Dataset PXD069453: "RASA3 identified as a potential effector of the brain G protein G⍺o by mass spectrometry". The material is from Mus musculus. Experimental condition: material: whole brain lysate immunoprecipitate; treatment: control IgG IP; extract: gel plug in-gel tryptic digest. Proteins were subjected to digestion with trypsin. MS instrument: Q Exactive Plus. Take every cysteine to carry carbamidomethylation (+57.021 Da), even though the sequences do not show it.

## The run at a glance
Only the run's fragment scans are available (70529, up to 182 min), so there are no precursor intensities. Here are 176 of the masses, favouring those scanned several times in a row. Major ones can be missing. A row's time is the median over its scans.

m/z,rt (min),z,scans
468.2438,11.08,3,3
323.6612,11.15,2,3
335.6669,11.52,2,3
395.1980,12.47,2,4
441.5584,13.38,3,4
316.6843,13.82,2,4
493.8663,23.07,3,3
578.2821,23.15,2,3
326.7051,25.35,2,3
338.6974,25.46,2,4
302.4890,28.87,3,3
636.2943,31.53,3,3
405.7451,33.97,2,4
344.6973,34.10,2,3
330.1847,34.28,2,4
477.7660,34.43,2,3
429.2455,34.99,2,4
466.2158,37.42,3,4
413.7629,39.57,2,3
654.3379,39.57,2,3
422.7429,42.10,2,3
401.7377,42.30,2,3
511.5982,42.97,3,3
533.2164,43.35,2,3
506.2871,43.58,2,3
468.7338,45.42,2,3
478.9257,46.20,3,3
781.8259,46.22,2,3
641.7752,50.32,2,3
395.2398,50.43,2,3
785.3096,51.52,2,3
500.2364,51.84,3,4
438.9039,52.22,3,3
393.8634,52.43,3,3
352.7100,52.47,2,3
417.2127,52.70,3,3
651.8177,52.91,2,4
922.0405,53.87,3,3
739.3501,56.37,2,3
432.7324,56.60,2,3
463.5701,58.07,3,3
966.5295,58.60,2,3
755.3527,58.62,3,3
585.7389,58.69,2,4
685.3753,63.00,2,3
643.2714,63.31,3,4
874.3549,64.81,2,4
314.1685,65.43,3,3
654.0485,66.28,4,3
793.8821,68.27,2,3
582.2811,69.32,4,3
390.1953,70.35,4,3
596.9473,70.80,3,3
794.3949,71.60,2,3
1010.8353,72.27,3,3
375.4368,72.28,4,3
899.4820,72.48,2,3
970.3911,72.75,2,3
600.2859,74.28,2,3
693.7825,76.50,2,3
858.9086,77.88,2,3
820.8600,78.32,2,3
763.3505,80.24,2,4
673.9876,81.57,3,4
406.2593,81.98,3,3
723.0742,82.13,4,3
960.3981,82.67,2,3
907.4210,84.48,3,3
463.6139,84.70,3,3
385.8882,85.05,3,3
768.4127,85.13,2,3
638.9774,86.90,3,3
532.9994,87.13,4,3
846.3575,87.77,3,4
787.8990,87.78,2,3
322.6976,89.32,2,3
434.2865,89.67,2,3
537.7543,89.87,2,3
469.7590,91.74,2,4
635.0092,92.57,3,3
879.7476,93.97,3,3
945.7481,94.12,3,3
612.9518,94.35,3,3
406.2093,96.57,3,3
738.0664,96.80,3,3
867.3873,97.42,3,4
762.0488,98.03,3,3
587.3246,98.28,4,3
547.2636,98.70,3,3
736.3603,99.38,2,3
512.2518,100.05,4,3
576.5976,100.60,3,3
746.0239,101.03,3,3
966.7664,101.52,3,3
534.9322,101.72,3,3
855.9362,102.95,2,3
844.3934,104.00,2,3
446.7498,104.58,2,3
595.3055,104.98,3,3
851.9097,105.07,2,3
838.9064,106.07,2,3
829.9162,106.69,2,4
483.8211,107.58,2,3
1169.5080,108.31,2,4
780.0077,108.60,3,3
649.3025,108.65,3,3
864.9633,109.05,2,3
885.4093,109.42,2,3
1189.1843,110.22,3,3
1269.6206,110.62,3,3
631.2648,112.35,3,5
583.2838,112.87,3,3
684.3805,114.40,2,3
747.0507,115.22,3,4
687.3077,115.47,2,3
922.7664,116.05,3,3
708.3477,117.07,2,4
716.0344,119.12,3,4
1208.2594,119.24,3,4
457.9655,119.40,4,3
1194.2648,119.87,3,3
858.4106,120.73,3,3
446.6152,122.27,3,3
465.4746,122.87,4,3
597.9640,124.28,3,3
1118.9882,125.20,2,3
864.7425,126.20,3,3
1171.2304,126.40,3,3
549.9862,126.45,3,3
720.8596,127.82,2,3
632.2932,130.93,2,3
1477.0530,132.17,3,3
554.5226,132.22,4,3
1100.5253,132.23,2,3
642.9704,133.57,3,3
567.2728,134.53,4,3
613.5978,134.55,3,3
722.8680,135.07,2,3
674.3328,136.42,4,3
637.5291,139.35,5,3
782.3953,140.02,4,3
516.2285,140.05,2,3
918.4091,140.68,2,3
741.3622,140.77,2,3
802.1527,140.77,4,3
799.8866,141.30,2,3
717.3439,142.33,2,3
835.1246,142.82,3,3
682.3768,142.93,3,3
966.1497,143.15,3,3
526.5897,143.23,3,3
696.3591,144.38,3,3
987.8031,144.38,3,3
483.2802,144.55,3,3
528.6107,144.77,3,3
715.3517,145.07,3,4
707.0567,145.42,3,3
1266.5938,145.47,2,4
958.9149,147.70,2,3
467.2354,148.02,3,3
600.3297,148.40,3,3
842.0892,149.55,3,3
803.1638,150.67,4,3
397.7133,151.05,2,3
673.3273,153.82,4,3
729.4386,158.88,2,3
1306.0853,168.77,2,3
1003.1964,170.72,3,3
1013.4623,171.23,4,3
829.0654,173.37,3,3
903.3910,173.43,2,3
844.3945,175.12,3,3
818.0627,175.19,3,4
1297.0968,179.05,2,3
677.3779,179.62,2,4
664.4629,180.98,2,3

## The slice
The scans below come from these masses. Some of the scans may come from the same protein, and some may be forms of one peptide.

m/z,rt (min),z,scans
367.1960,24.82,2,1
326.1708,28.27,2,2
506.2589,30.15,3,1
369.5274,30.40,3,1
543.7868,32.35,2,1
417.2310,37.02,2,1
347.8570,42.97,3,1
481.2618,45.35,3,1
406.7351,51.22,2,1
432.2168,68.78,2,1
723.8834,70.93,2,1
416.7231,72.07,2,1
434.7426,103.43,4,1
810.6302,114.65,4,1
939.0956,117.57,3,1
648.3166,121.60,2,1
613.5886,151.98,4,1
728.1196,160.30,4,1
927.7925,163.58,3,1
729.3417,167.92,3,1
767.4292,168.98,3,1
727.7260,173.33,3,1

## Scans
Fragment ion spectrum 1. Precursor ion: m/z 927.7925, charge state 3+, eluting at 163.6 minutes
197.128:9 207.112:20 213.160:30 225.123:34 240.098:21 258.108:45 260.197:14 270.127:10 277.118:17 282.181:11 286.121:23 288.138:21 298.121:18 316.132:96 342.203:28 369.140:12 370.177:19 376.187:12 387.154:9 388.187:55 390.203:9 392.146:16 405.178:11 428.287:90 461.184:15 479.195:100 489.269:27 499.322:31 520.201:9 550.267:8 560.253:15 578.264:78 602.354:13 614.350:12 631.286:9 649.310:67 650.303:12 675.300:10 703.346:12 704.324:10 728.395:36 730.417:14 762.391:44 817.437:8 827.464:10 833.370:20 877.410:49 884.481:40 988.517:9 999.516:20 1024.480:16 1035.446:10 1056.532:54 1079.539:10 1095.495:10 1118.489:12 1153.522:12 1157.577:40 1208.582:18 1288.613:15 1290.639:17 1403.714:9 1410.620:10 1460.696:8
Peaks accounted for:
213.160 → b2
260.197 → y2
282.181 → internal PAL
342.203 → b3
376.187 → internal VEF
390.203 → internal EFL
392.146 → internal FDE
405.178 → internal TAMT
428.287 → y4
489.269 → b4
499.322 → y5
602.354 → b5
614.350 → y6
728.395 → y7
730.417 → b6
817.437 → b7
827.464 → y8
884.481 → y9
999.516 → y10
1056.532 → y11
1079.539 → b9
1157.577 → y12
1208.582 → b10
1288.613 → y13
1460.696 → y15
Interpretation: IVEFLQSFDEITAMTGDGVNDAPALK
Est. probability: 99%

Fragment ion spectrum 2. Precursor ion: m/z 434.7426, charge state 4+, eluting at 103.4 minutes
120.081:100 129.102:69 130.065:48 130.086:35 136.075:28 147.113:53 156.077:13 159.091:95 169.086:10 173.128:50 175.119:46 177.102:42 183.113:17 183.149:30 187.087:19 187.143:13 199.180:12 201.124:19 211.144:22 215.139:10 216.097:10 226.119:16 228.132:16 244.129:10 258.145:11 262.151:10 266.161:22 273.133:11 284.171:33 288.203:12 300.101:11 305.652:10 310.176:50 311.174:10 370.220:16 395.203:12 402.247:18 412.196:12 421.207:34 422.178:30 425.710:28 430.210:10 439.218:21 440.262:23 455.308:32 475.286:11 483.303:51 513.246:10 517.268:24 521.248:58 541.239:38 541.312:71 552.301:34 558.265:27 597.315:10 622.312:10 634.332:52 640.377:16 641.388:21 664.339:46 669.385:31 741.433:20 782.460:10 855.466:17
Peaks accounted for:
129.102 → y1-H2O
130.086 → y1-NH3
147.113 → y1
159.091 → imm. W
226.119 → b2-H2O
244.129 → b2
258.145 → internal VTG
262.151 → y5-H2O^2+
266.161 → y2-H2O
284.171 → y2
395.203 → internal TGVH
412.196 → b3-H2O
430.210 → b3
440.262 → y4
541.239 → b4-NH3
541.312 → y5
558.265 → b4
640.377 → y6
741.433 → y7
855.466 → y8
Interpretation: DKWQPLLNTVTGVHK
Est. probability: 99%

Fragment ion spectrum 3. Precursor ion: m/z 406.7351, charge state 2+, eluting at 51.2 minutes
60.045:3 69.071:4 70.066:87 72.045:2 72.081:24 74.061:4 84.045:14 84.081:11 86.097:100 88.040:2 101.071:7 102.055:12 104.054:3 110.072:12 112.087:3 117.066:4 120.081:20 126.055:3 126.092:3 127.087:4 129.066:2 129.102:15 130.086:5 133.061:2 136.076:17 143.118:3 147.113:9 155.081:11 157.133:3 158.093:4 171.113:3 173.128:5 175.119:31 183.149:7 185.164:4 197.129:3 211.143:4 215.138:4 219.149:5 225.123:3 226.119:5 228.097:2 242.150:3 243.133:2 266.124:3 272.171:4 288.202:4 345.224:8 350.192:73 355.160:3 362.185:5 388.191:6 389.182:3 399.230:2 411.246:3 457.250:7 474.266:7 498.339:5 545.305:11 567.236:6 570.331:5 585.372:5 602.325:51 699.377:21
Peaks accounted for:
70.066 → imm. P
84.045 → imm. E-H2O
86.097 → imm. L/I
101.071 → internal GA-CO
102.055 → imm. E
112.087 → imm. R-NH3
127.087 → internal PG-CO
129.066 → internal GA
143.118 → internal GL-CO
155.081 → internal PG
158.093 → y1-NH3
171.113 → internal GL
175.119 → y1
183.149 → a2
211.143 → b2
226.119 → internal PGA
288.202 → y2
345.224 → y3
350.192 → y7^2+
355.160 → internal PGAE
474.266 → y4
545.305 → y5
602.325 → y6
699.377 → y7
Interpretation: IPGAEGLR
Est. probability: 99%

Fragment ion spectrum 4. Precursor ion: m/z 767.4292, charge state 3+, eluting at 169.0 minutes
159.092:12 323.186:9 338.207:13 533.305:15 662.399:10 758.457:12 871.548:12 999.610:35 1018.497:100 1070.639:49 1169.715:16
Peaks accounted for:
159.092 → imm. W
323.186 → b6^2+
338.207 → b3
533.305 → y4
758.457 → b7
871.548 → b8
999.610 → b9
1018.497 → y8
1070.639 → b10
1169.715 → b11
Interpretation: (-17.03)-QILAVHLLQAVLPSWDKTER
Est. probability: 90%

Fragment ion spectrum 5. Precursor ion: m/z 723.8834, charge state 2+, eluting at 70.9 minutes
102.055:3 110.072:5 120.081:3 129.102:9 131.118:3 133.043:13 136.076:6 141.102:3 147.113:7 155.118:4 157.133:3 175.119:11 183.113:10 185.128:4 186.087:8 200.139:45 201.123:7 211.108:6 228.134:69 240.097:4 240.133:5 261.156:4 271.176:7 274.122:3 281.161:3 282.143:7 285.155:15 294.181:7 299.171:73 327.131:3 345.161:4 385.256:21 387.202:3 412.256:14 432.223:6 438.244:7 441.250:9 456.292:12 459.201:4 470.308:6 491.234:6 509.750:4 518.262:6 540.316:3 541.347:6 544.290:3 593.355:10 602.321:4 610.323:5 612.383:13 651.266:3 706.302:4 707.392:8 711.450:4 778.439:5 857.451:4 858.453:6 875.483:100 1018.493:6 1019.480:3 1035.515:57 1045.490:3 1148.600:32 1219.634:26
Peaks accounted for:
110.072 → imm. H
133.043 → imm. C(cam)
157.133 → internal LA-CO
175.119 → y1
185.128 → internal LA
186.087 → internal AN
200.139 → a2
211.108 → b2-NH3
228.134 → b2
271.176 → a3
274.122 → internal LC
281.161 → b3-H2O
282.143 → b3-NH3
299.171 → b3
345.161 → internal ALC
385.256 → y3
412.256 → b4
438.244 → y8^2+
456.292 → y4
491.234 → internal PANHA
509.750 → y9-NH3^2+
518.262 → y9^2+
593.355 → y5
610.323 → y11^2+
707.392 → y6
778.439 → y7
858.453 → y8-NH3
875.483 → y8
1018.493 → y9-NH3
1035.515 → y9
1045.490 → b10-NH3
1148.600 → y10
1219.634 → y11
Interpretation: NLALCPANHAPLR
Est. probability: 99%

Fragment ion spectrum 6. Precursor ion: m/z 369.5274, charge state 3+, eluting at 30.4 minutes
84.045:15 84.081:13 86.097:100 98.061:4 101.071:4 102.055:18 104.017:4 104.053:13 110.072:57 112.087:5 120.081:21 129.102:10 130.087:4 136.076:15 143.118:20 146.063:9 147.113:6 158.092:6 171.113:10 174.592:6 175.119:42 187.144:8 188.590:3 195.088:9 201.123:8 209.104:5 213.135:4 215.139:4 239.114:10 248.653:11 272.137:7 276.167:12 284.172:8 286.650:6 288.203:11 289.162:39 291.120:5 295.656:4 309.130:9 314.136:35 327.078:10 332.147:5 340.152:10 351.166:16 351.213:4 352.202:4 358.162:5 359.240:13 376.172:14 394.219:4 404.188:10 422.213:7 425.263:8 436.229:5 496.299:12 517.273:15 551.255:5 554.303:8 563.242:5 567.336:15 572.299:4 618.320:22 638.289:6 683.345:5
Peaks accounted for:
86.097 → imm. L/I
110.072 → imm. H
112.087 → imm. R-NH3
158.092 → y1-NH3
175.119 → y1
187.144 → internal IT-CO
188.590 → b3^2+
215.139 → internal IT
239.114 → b2
272.137 → y2-NH3
286.650 → b5-H2O^2+
289.162 → y2
295.656 → b5^2+
352.202 → b6^2+
358.162 → b3-H2O
376.172 → b3
404.188 → y3
517.273 → y4
572.299 → b5-H2O
618.320 → y5
Interpretation: HTHITLDNR
Est. probability: 99%

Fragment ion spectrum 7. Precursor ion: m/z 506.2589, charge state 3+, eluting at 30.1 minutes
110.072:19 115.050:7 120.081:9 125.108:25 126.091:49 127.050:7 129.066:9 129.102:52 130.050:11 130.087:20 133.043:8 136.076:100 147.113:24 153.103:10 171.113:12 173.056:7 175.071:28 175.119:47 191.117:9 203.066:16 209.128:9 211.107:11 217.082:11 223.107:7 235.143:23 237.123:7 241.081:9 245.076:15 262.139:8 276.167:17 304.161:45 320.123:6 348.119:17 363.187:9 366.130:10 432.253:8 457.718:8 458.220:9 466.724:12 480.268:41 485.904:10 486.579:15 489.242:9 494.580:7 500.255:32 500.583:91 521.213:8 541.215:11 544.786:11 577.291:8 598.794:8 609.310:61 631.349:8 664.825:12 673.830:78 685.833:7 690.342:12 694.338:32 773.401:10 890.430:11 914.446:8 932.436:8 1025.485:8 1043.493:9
Peaks accounted for:
120.081 → b3-H2O^2+
129.102 → y1-H2O
130.087 → y1-NH3
133.043 → imm. C(cam)
147.113 → y1
262.139 → y2
363.187 → y3
577.291 → b11^2+
694.338 → y13^2+
Interpretation: KGACPRPAISDTDK as its M+1 isotope
Est. probability: 70%

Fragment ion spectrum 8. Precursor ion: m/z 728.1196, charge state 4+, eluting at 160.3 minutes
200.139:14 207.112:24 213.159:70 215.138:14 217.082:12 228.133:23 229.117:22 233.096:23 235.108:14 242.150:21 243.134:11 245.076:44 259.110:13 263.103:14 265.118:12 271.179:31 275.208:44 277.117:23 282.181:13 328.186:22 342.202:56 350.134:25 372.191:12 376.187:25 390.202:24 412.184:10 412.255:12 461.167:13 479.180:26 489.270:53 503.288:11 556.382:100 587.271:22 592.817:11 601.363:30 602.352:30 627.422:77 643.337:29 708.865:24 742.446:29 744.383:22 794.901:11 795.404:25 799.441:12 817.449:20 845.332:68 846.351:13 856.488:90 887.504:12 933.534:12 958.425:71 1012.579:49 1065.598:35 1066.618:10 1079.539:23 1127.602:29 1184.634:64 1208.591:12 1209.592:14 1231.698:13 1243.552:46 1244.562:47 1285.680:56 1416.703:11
Relative to scan 1, the neutral mass is about 128.09 Da heavier. The peaks in common include that scan's b2, b3, b4, b5, b7, b9 and b10. Moved by the same mass: that scan's y4 to 556.382 (y5 here), y5 to 627.422 (y6 here), y6 to 742.446 (y7 here), y7 to 856.488 (y8 here), y9 to 1012.579 (y10 here).
Peaks accounted for:
207.112 → internal SF-CO
213.159 → b2
215.138 → internal IT
217.082 → internal DE-CO
229.117 → internal VE
233.096 → internal MT
235.108 → internal SF
242.150 → internal LQ
243.134 → internal EI
245.076 → internal DE
263.103 → internal FD
275.208 → y2
277.117 → internal EF
282.181 → internal PAL
342.202 → b3
350.134 → internal SFD
372.191 → internal EFL-H2O
376.187 → internal VEF
390.202 → internal EFL
479.180 → internal SFDE
489.270 → b4
556.382 → y5
592.817 → y12^2+
602.352 → b5
627.422 → y6
643.337 → y13^2+
708.865 → y14^2+
742.446 → y7
744.383 → y15^2+
794.901 → y16^2+
799.441 → b7-H2O
817.449 → b7
856.488 → y8
1012.579 → y10
1079.539 → b9
1127.602 → y11
1184.634 → y12
1208.591 → b10
1209.592 → b10 13C
1285.680 → y13
1416.703 → y14
Interpretation: IVEFLQSFDEITAMTGDGVNDAPALKK
Est. probability: 99%

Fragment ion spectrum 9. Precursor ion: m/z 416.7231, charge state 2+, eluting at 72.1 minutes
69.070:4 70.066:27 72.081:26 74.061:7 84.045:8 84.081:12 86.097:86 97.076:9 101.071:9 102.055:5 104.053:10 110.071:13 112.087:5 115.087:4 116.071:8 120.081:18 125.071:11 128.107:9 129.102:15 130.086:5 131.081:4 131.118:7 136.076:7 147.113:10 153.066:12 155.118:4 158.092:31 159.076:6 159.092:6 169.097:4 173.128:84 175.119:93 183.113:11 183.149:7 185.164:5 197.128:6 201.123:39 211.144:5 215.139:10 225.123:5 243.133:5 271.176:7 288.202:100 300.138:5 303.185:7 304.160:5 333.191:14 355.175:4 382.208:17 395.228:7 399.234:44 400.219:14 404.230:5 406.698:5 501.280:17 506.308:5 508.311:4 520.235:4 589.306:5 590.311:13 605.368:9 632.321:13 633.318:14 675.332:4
Peaks accounted for:
70.066 → imm. P
72.081 → imm. V
74.061 → a1
84.081 → imm. K-NH3
104.053 → imm. M
129.102 → y1-H2O
130.086 → y1-NH3
147.113 → y1
159.092 → imm. W
173.128 → a2
183.113 → b2-H2O
201.123 → b2
300.138 → internal MPA
333.191 → y2
355.175 → internal PAW
404.230 → y3
501.280 → y4
632.321 → y5
Interpretation: TVMPAWK
Est. probability: 98%

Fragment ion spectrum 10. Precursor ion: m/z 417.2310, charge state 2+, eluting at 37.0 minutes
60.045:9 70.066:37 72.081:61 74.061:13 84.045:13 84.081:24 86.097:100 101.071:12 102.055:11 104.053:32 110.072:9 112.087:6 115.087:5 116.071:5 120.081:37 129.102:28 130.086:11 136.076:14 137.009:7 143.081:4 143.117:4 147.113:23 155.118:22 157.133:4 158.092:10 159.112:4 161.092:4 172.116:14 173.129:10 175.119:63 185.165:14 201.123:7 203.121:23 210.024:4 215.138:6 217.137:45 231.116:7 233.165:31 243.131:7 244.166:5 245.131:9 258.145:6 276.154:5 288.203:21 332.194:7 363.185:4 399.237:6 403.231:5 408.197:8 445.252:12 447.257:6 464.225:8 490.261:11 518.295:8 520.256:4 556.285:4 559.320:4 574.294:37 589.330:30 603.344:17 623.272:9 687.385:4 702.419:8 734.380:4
Peaks accounted for:
60.045 → imm. S
72.081 → imm. V
84.081 → imm. K-NH3
86.097 → imm. L/I
104.053 → imm. M
129.102 → y1-H2O
130.086 → y1-NH3
147.113 → y1
217.137 → a2
245.131 → b2
447.257 → y5
518.295 → y6
589.330 → y7
702.419 → y8
Interpretation: MLAASGGVK
Est. probability: 90%

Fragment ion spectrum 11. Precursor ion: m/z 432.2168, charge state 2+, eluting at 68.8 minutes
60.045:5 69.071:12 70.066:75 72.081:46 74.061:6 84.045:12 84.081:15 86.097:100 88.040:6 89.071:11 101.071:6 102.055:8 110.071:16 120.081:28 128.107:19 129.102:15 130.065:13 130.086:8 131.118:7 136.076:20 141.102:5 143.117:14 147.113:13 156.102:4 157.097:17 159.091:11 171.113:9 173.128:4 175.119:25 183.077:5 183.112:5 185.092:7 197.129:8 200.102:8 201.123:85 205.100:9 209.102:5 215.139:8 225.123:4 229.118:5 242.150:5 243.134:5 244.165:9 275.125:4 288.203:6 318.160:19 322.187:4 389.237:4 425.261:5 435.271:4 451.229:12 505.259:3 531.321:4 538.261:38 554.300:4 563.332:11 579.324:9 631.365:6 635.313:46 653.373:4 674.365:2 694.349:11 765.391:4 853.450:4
Peaks accounted for:
60.045 → imm. S
70.066 → imm. P
84.045 → imm. E-H2O
86.097 → imm. L/I
88.040 → a1
102.055 → imm. E
120.081 → imm. F
157.097 → internal PS-CO
175.119 → y1
185.092 → internal PS
201.123 → a2
229.118 → b2
318.160 → y5^2+
451.229 → y3
538.261 → y4
635.313 → y5
Interpretation: DIPSFER
Est. probability: 35%
Probable co-eluting peptide: AQLQAEVEHLR, 3+, precursor 431.90. Ions: b2 200.102, y2 288.203, y3 425.261, y4 554.300, y5 653.373, y7 853.450

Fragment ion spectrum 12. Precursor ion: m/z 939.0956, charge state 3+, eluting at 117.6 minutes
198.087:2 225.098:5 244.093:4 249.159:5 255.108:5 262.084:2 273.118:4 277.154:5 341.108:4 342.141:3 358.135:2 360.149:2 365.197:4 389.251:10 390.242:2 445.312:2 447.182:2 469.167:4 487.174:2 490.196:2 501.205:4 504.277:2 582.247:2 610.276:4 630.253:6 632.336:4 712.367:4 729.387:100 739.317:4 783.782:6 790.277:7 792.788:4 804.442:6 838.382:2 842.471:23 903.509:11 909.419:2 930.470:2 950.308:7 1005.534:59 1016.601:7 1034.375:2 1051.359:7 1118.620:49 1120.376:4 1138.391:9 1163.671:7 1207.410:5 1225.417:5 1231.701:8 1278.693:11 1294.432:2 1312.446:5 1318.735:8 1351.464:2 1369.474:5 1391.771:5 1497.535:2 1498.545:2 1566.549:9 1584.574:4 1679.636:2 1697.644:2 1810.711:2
Peaks accounted for:
225.098 → b2
244.093 → internal QD
249.159 → internal IY-CO
255.108 → internal SGQ-H2O
262.084 → internal CT
273.118 → internal SGQ
277.154 → internal IY
360.149 → internal SSGQ
365.197 → y6^2+
389.251 → y3
501.205 → b4
504.277 → y4
630.253 → b5
632.336 → y5
712.367 → y6-NH3
729.387 → y6
783.782 → b14-H2O^2+
790.277 → b6
792.788 → b14^2+
842.471 → y7
950.308 → b7
1005.534 → y8
1051.359 → b8
1118.620 → y9
1120.376 → b9-H2O
1138.391 → b9
1207.410 → b10-H2O
1225.417 → b10
1231.701 → y10
1294.432 → b11-H2O
1312.446 → b11
1318.735 → y11
1351.464 → b12-H2O
1369.474 → b12
1497.535 → b13
1498.545 → b13 13C
1566.549 → b14-H2O
1584.574 → b14
1679.636 → b15-H2O
1697.644 → b15
Interpretation: HSFEECCTSSSGQSIIYIPQDITR
Est. probability: 99%

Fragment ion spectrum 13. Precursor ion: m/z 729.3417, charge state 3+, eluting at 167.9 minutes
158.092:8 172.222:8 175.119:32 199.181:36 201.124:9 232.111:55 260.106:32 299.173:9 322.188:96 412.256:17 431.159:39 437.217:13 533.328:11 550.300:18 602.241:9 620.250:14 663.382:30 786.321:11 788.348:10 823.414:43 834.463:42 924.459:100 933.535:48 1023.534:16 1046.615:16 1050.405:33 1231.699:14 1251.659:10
Peaks accounted for:
158.092 → y1-NH3
175.119 → y1
201.124 → internal LS
232.111 → a2
260.106 → b2
322.188 → y2
431.159 → internal PSMD
437.217 → y3
550.300 → y4
602.241 → b5-H2O
620.250 → b5
663.382 → y5
786.321 → b7-H2O
823.414 → y6
924.459 → y7
1023.534 → y8
1050.405 → b9
Interpretation: CVLSCPSMDLVTCLLDFR
Est. probability: 99%

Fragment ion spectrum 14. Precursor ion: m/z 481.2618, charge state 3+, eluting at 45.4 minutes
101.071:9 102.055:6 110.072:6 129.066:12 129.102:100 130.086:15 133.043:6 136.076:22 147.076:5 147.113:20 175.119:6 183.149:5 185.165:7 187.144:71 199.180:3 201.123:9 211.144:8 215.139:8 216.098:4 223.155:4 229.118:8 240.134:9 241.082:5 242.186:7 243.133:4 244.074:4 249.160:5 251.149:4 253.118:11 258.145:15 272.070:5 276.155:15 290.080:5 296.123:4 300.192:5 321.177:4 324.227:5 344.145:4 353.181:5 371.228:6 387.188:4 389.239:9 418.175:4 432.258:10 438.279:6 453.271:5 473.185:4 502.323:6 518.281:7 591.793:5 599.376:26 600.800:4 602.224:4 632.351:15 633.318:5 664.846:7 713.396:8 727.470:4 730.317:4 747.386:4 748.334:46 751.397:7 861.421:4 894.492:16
Peaks accounted for:
101.071 → imm. Q
102.055 → imm. E
129.102 → y1-H2O
130.086 → y1-NH3
147.113 → y1
187.144 → y3^2+
242.186 → b2
371.228 → b3
591.793 → b9^2+
600.800 → y9^2+
Interpretation: KLELQEFKILK, carrying an iron(III) ion in place of three protons (+52.911 Da) at an undetermined site
Est. probability: 45%

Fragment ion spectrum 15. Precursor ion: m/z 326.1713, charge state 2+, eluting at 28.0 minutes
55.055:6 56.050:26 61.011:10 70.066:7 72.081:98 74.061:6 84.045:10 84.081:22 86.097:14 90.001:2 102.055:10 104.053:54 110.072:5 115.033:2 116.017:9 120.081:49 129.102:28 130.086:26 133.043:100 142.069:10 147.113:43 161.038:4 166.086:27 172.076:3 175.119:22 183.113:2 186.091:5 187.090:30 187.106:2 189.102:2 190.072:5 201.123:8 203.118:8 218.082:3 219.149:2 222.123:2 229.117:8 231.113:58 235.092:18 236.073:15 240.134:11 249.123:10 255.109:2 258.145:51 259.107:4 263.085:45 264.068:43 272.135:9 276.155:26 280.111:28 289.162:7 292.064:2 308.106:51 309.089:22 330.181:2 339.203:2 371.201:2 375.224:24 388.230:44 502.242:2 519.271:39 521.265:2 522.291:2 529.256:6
Peaks accounted for: none
Interpretation: unassigned

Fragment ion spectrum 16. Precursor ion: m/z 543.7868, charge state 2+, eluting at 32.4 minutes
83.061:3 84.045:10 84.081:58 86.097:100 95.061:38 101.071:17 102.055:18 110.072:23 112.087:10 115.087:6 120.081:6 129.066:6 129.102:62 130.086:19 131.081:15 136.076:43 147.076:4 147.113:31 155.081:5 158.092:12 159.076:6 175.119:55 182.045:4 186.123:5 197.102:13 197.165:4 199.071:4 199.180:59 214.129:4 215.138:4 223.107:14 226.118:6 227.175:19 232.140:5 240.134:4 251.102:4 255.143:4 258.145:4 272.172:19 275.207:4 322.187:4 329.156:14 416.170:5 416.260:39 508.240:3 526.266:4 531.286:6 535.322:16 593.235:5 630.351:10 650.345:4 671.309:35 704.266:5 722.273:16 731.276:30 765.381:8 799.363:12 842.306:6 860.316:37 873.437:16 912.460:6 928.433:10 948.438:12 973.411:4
Peaks accounted for:
84.045 → imm. Q-NH3
86.097 → imm. L/I
101.071 → imm. Q
112.087 → imm. R-NH3
158.092 → y1-NH3
175.119 → y1
197.102 → b2-NH3
214.129 → b2
329.156 → b3
416.260 → y3
531.286 → y4
630.351 → y5
671.309 → b6
799.363 → b7
873.437 → y7
912.460 → b8
Interpretation: GRDQVDQLR
Est. probability: 99%

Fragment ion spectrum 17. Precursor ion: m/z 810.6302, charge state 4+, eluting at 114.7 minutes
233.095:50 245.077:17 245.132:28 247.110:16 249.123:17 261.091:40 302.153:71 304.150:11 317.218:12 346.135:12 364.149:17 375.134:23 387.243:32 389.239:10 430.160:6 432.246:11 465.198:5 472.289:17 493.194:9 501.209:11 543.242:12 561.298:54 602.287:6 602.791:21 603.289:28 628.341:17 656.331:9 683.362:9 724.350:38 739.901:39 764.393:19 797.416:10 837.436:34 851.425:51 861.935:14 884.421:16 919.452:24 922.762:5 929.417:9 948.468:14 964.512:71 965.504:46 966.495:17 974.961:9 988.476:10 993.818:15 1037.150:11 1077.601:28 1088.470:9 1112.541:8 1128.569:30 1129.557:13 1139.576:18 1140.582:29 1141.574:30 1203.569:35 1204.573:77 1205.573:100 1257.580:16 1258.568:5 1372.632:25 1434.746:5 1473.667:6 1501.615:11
Peaks accounted for:
233.095 → a2
261.091 → b2
375.134 → b3
561.298 → y5
683.362 → y12^2+
739.901 → y13^2+
797.416 → y14^2+
861.935 → y15^2+
884.421 → y22^3+
919.452 → y16^2+
922.762 → y23^3+
974.961 → y17-NH3^2+
993.818 → y25^3+
1088.470 → b9
Interpretation: MENVDVRDEWQDEDLPRPLPEDTGVER
Est. probability: 90%

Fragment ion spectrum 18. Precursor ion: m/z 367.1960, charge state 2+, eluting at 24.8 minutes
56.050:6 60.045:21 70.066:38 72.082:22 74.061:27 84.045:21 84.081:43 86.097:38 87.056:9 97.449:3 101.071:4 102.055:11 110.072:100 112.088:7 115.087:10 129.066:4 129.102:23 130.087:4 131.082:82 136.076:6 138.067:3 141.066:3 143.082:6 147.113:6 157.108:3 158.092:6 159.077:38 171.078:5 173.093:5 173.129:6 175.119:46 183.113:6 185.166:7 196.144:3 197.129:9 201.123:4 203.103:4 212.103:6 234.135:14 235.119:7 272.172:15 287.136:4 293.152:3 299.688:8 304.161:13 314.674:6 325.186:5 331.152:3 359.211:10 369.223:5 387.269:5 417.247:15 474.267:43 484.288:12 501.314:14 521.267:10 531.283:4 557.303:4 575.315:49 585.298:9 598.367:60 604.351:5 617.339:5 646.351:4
Peaks accounted for:
60.045 → a1
74.061 → imm. T
84.045 → imm. E-H2O
86.097 → imm. L/I
102.055 → imm. E
112.088 → imm. R-NH3
131.082 → a2
141.066 → b2-H2O
157.108 → y1-H2O
158.092 → y1-NH3
159.077 → b2
175.119 → y1
287.136 → y2-NH3
304.161 → y2
314.674 → y6-H2O^2+
417.247 → y3
474.267 → y4
557.303 → y5-H2O
575.315 → y5
646.351 → y6
Interpretation: SATGLER
Est. probability: 99%

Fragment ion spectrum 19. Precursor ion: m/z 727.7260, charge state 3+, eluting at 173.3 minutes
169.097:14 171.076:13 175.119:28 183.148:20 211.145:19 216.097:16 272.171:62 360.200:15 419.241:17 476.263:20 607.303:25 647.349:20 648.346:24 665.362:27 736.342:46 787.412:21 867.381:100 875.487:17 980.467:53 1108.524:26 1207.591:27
Peaks accounted for:
169.097 → internal PA
175.119 → y1
183.148 → internal LP-CO
211.145 → internal LP
216.097 → b2
272.171 → y2
419.241 → y3
476.263 → y4
607.303 → y5
647.349 → b7-H2O
665.362 → b7
736.342 → y6
867.381 → y7
875.487 → b9
980.467 → y8
1108.524 → y9
1207.591 → y10
Interpretation: QSPAPALPIVVQLMEMGFPR
Est. probability: 99%

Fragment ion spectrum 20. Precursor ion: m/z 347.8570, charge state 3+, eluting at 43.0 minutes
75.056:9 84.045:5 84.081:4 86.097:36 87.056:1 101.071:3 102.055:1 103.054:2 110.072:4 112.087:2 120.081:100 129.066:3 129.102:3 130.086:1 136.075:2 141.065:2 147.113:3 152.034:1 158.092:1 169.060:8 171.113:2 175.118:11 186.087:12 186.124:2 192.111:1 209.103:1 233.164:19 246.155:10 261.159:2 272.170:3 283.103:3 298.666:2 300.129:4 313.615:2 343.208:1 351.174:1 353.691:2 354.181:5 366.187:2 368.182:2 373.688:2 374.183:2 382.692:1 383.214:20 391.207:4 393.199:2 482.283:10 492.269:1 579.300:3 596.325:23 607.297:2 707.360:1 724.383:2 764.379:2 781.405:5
Peaks accounted for:
84.045 → imm. Q-NH3
86.097 → imm. L/I
87.056 → imm. N
101.071 → imm. Q
110.072 → imm. H
112.087 → imm. R-NH3
120.081 → imm. F
158.092 → y1-NH3
171.113 → internal LG
175.118 → y1
186.087 → internal GQ
192.111 → y3^2+
209.103 → internal HA
233.164 → a2
246.155 → y2
261.159 → b2
298.666 → y5^2+
300.129 → internal GQN
351.174 → internal NVH
354.181 → y6-NH3^2+
366.187 → y3-NH3
382.692 → y7-NH3^2+
383.214 → y3
391.207 → y7^2+
482.283 → y4
579.300 → y5-NH3
596.325 → y5
707.360 → y6-NH3
724.383 → y6
764.379 → y7-NH3
781.405 → y7
Interpretation: FLGQNVHAR
Est. probability: 99%

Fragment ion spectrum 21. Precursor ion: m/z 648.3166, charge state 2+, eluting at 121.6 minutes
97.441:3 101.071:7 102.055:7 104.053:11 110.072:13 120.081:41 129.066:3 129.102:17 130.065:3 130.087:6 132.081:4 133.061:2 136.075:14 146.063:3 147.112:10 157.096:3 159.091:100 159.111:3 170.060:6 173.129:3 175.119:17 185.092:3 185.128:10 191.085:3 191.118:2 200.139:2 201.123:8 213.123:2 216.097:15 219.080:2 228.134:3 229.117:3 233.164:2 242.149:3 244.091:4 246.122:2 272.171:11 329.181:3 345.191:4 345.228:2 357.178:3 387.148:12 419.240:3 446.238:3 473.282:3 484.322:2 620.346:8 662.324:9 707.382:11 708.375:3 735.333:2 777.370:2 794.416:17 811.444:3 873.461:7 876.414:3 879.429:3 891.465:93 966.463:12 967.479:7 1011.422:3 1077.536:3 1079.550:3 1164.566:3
Peaks accounted for:
101.071 → imm. Q
104.053 → imm. M
120.081 → imm. F
157.096 → internal PS-CO
159.091 → imm. W
175.119 → y1
185.092 → internal PS
191.085 → a2
219.080 → b2
345.191 → y6-H2O^2+
345.228 → y3
387.148 → b3-H2O
446.238 → y8^2+
473.282 → y4
620.346 → y5
707.382 → y6
794.416 → y7
873.461 → y8-H2O
891.465 → y8
1077.536 → y9
1164.566 → y10
Interpretation: MSWPSSFQGLR
Est. probability: 99%

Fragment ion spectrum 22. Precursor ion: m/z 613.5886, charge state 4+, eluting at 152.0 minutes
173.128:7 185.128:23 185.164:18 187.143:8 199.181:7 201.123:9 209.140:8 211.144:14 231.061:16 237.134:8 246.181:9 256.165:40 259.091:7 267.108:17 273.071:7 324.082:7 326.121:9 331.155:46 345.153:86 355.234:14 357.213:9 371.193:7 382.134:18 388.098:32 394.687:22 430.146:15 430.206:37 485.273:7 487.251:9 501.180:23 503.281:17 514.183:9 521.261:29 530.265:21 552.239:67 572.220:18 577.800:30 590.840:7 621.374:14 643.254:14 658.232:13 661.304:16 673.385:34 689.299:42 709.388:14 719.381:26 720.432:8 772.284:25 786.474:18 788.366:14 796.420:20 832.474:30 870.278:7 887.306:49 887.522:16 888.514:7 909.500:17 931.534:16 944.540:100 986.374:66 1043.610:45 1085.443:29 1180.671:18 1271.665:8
Peaks accounted for:
173.128 → internal LS-CO
185.128 → internal AL
201.123 → internal LS
209.140 → internal HV-CO
237.134 → internal HV
246.181 → y2
267.108 → b2
345.153 → b6^2+
357.213 → y3-NH3
371.193 → internal IEQ
382.134 → b3
394.687 → b7^2+
430.206 → b8^2+
485.273 → y4-H2O
503.281 → y4
521.261 → b10-H2O^2+
530.265 → b10^2+
552.239 → b5
577.800 → b11-H2O^2+
590.840 → y11^2+
661.304 → a6
673.385 → y6
689.299 → b6
786.474 → y7
788.366 → b7
887.522 → y8
944.540 → y9
1043.610 → y10
1180.671 → y11
1271.665 → b12
Interpretation: HEDLGHVALSLVHVGTLGIEQVK
Est. probability: 99%

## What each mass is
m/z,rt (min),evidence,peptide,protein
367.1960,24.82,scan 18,SATGLER,Inpp4a
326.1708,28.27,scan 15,unknown,-
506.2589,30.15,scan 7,KGACPRPAISDTDK as its M+1 isotope (uncertain),"Tprn, if the peptide is right"
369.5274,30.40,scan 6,HTHITLDNR,Herc2
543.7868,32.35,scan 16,GRDQVDQLR,Cgn
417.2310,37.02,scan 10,MLAASGGVK,Tbk1
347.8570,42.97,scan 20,FLGQNVHAR,Inpp4a
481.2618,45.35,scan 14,KLELQEFKILK + an iron(III) ion in place of three protons (+52.911 Da) (site open) (only a guess),"Ccdc158, if the peptide is right"
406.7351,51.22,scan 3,IPGAEGLR,Herc2
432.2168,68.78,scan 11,DIPSFER (only a guess),"Psmd8, if the peptide is right"
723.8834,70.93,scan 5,NLALCPANHAPLR,Ctnnb1
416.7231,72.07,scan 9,TVMPAWK,Tprn
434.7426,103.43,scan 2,DKWQPLLNTVTGVHK,Herc2
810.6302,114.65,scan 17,MENVDVRDEWQDEDLPRPLPEDTGVER,Atcay
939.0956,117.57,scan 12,HSFEECCTSSSGQSIIYIPQDITR,Inpp4a
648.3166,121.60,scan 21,MSWPSSFQGLR,Pde4d
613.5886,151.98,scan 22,HEDLGHVALSLVHVGTLGIEQVK,Herc2
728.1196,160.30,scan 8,IVEFLQSFDEITAMTGDGVNDAPALKK,Atp2a2
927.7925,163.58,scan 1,IVEFLQSFDEITAMTGDGVNDAPALK,Atp2a2
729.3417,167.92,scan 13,CVLSCPSMDLVTCLLDFR,Herc2
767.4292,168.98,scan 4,(-17.03)-QILAVHLLQAVLPSWDKTER,Herc2
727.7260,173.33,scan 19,QSPAPALPIVVQLMEMGFPR,Herc2

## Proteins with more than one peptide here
- Scans 1 and 8: 2 peptides of Sarcoplasmic/endoplasmic reticulum calcium ATPase 2 (Atp2a2, O55143). These scans cover residues 686-712 of its 1044 residues.
- Scans 2, 3, 4, 6, 13, 19 and 22: 7 peptides of E3 ubiquitin-protein ligase HERC2 (Herc2, Q4U2R1). These scans cover residues 1448-1470, 1605-1619, 2071-2090, 2454-2473, 3634-3641, 3725-3742 and 4621-4629 of its 4836 residues.
- Scans 12, 18 and 20: 3 peptides of Inositol polyphosphate-4-phosphatase type I A (Inpp4a, Q9EPW0). These scans cover residues 388-411, 441-447 and 823-831 of its 939 residues.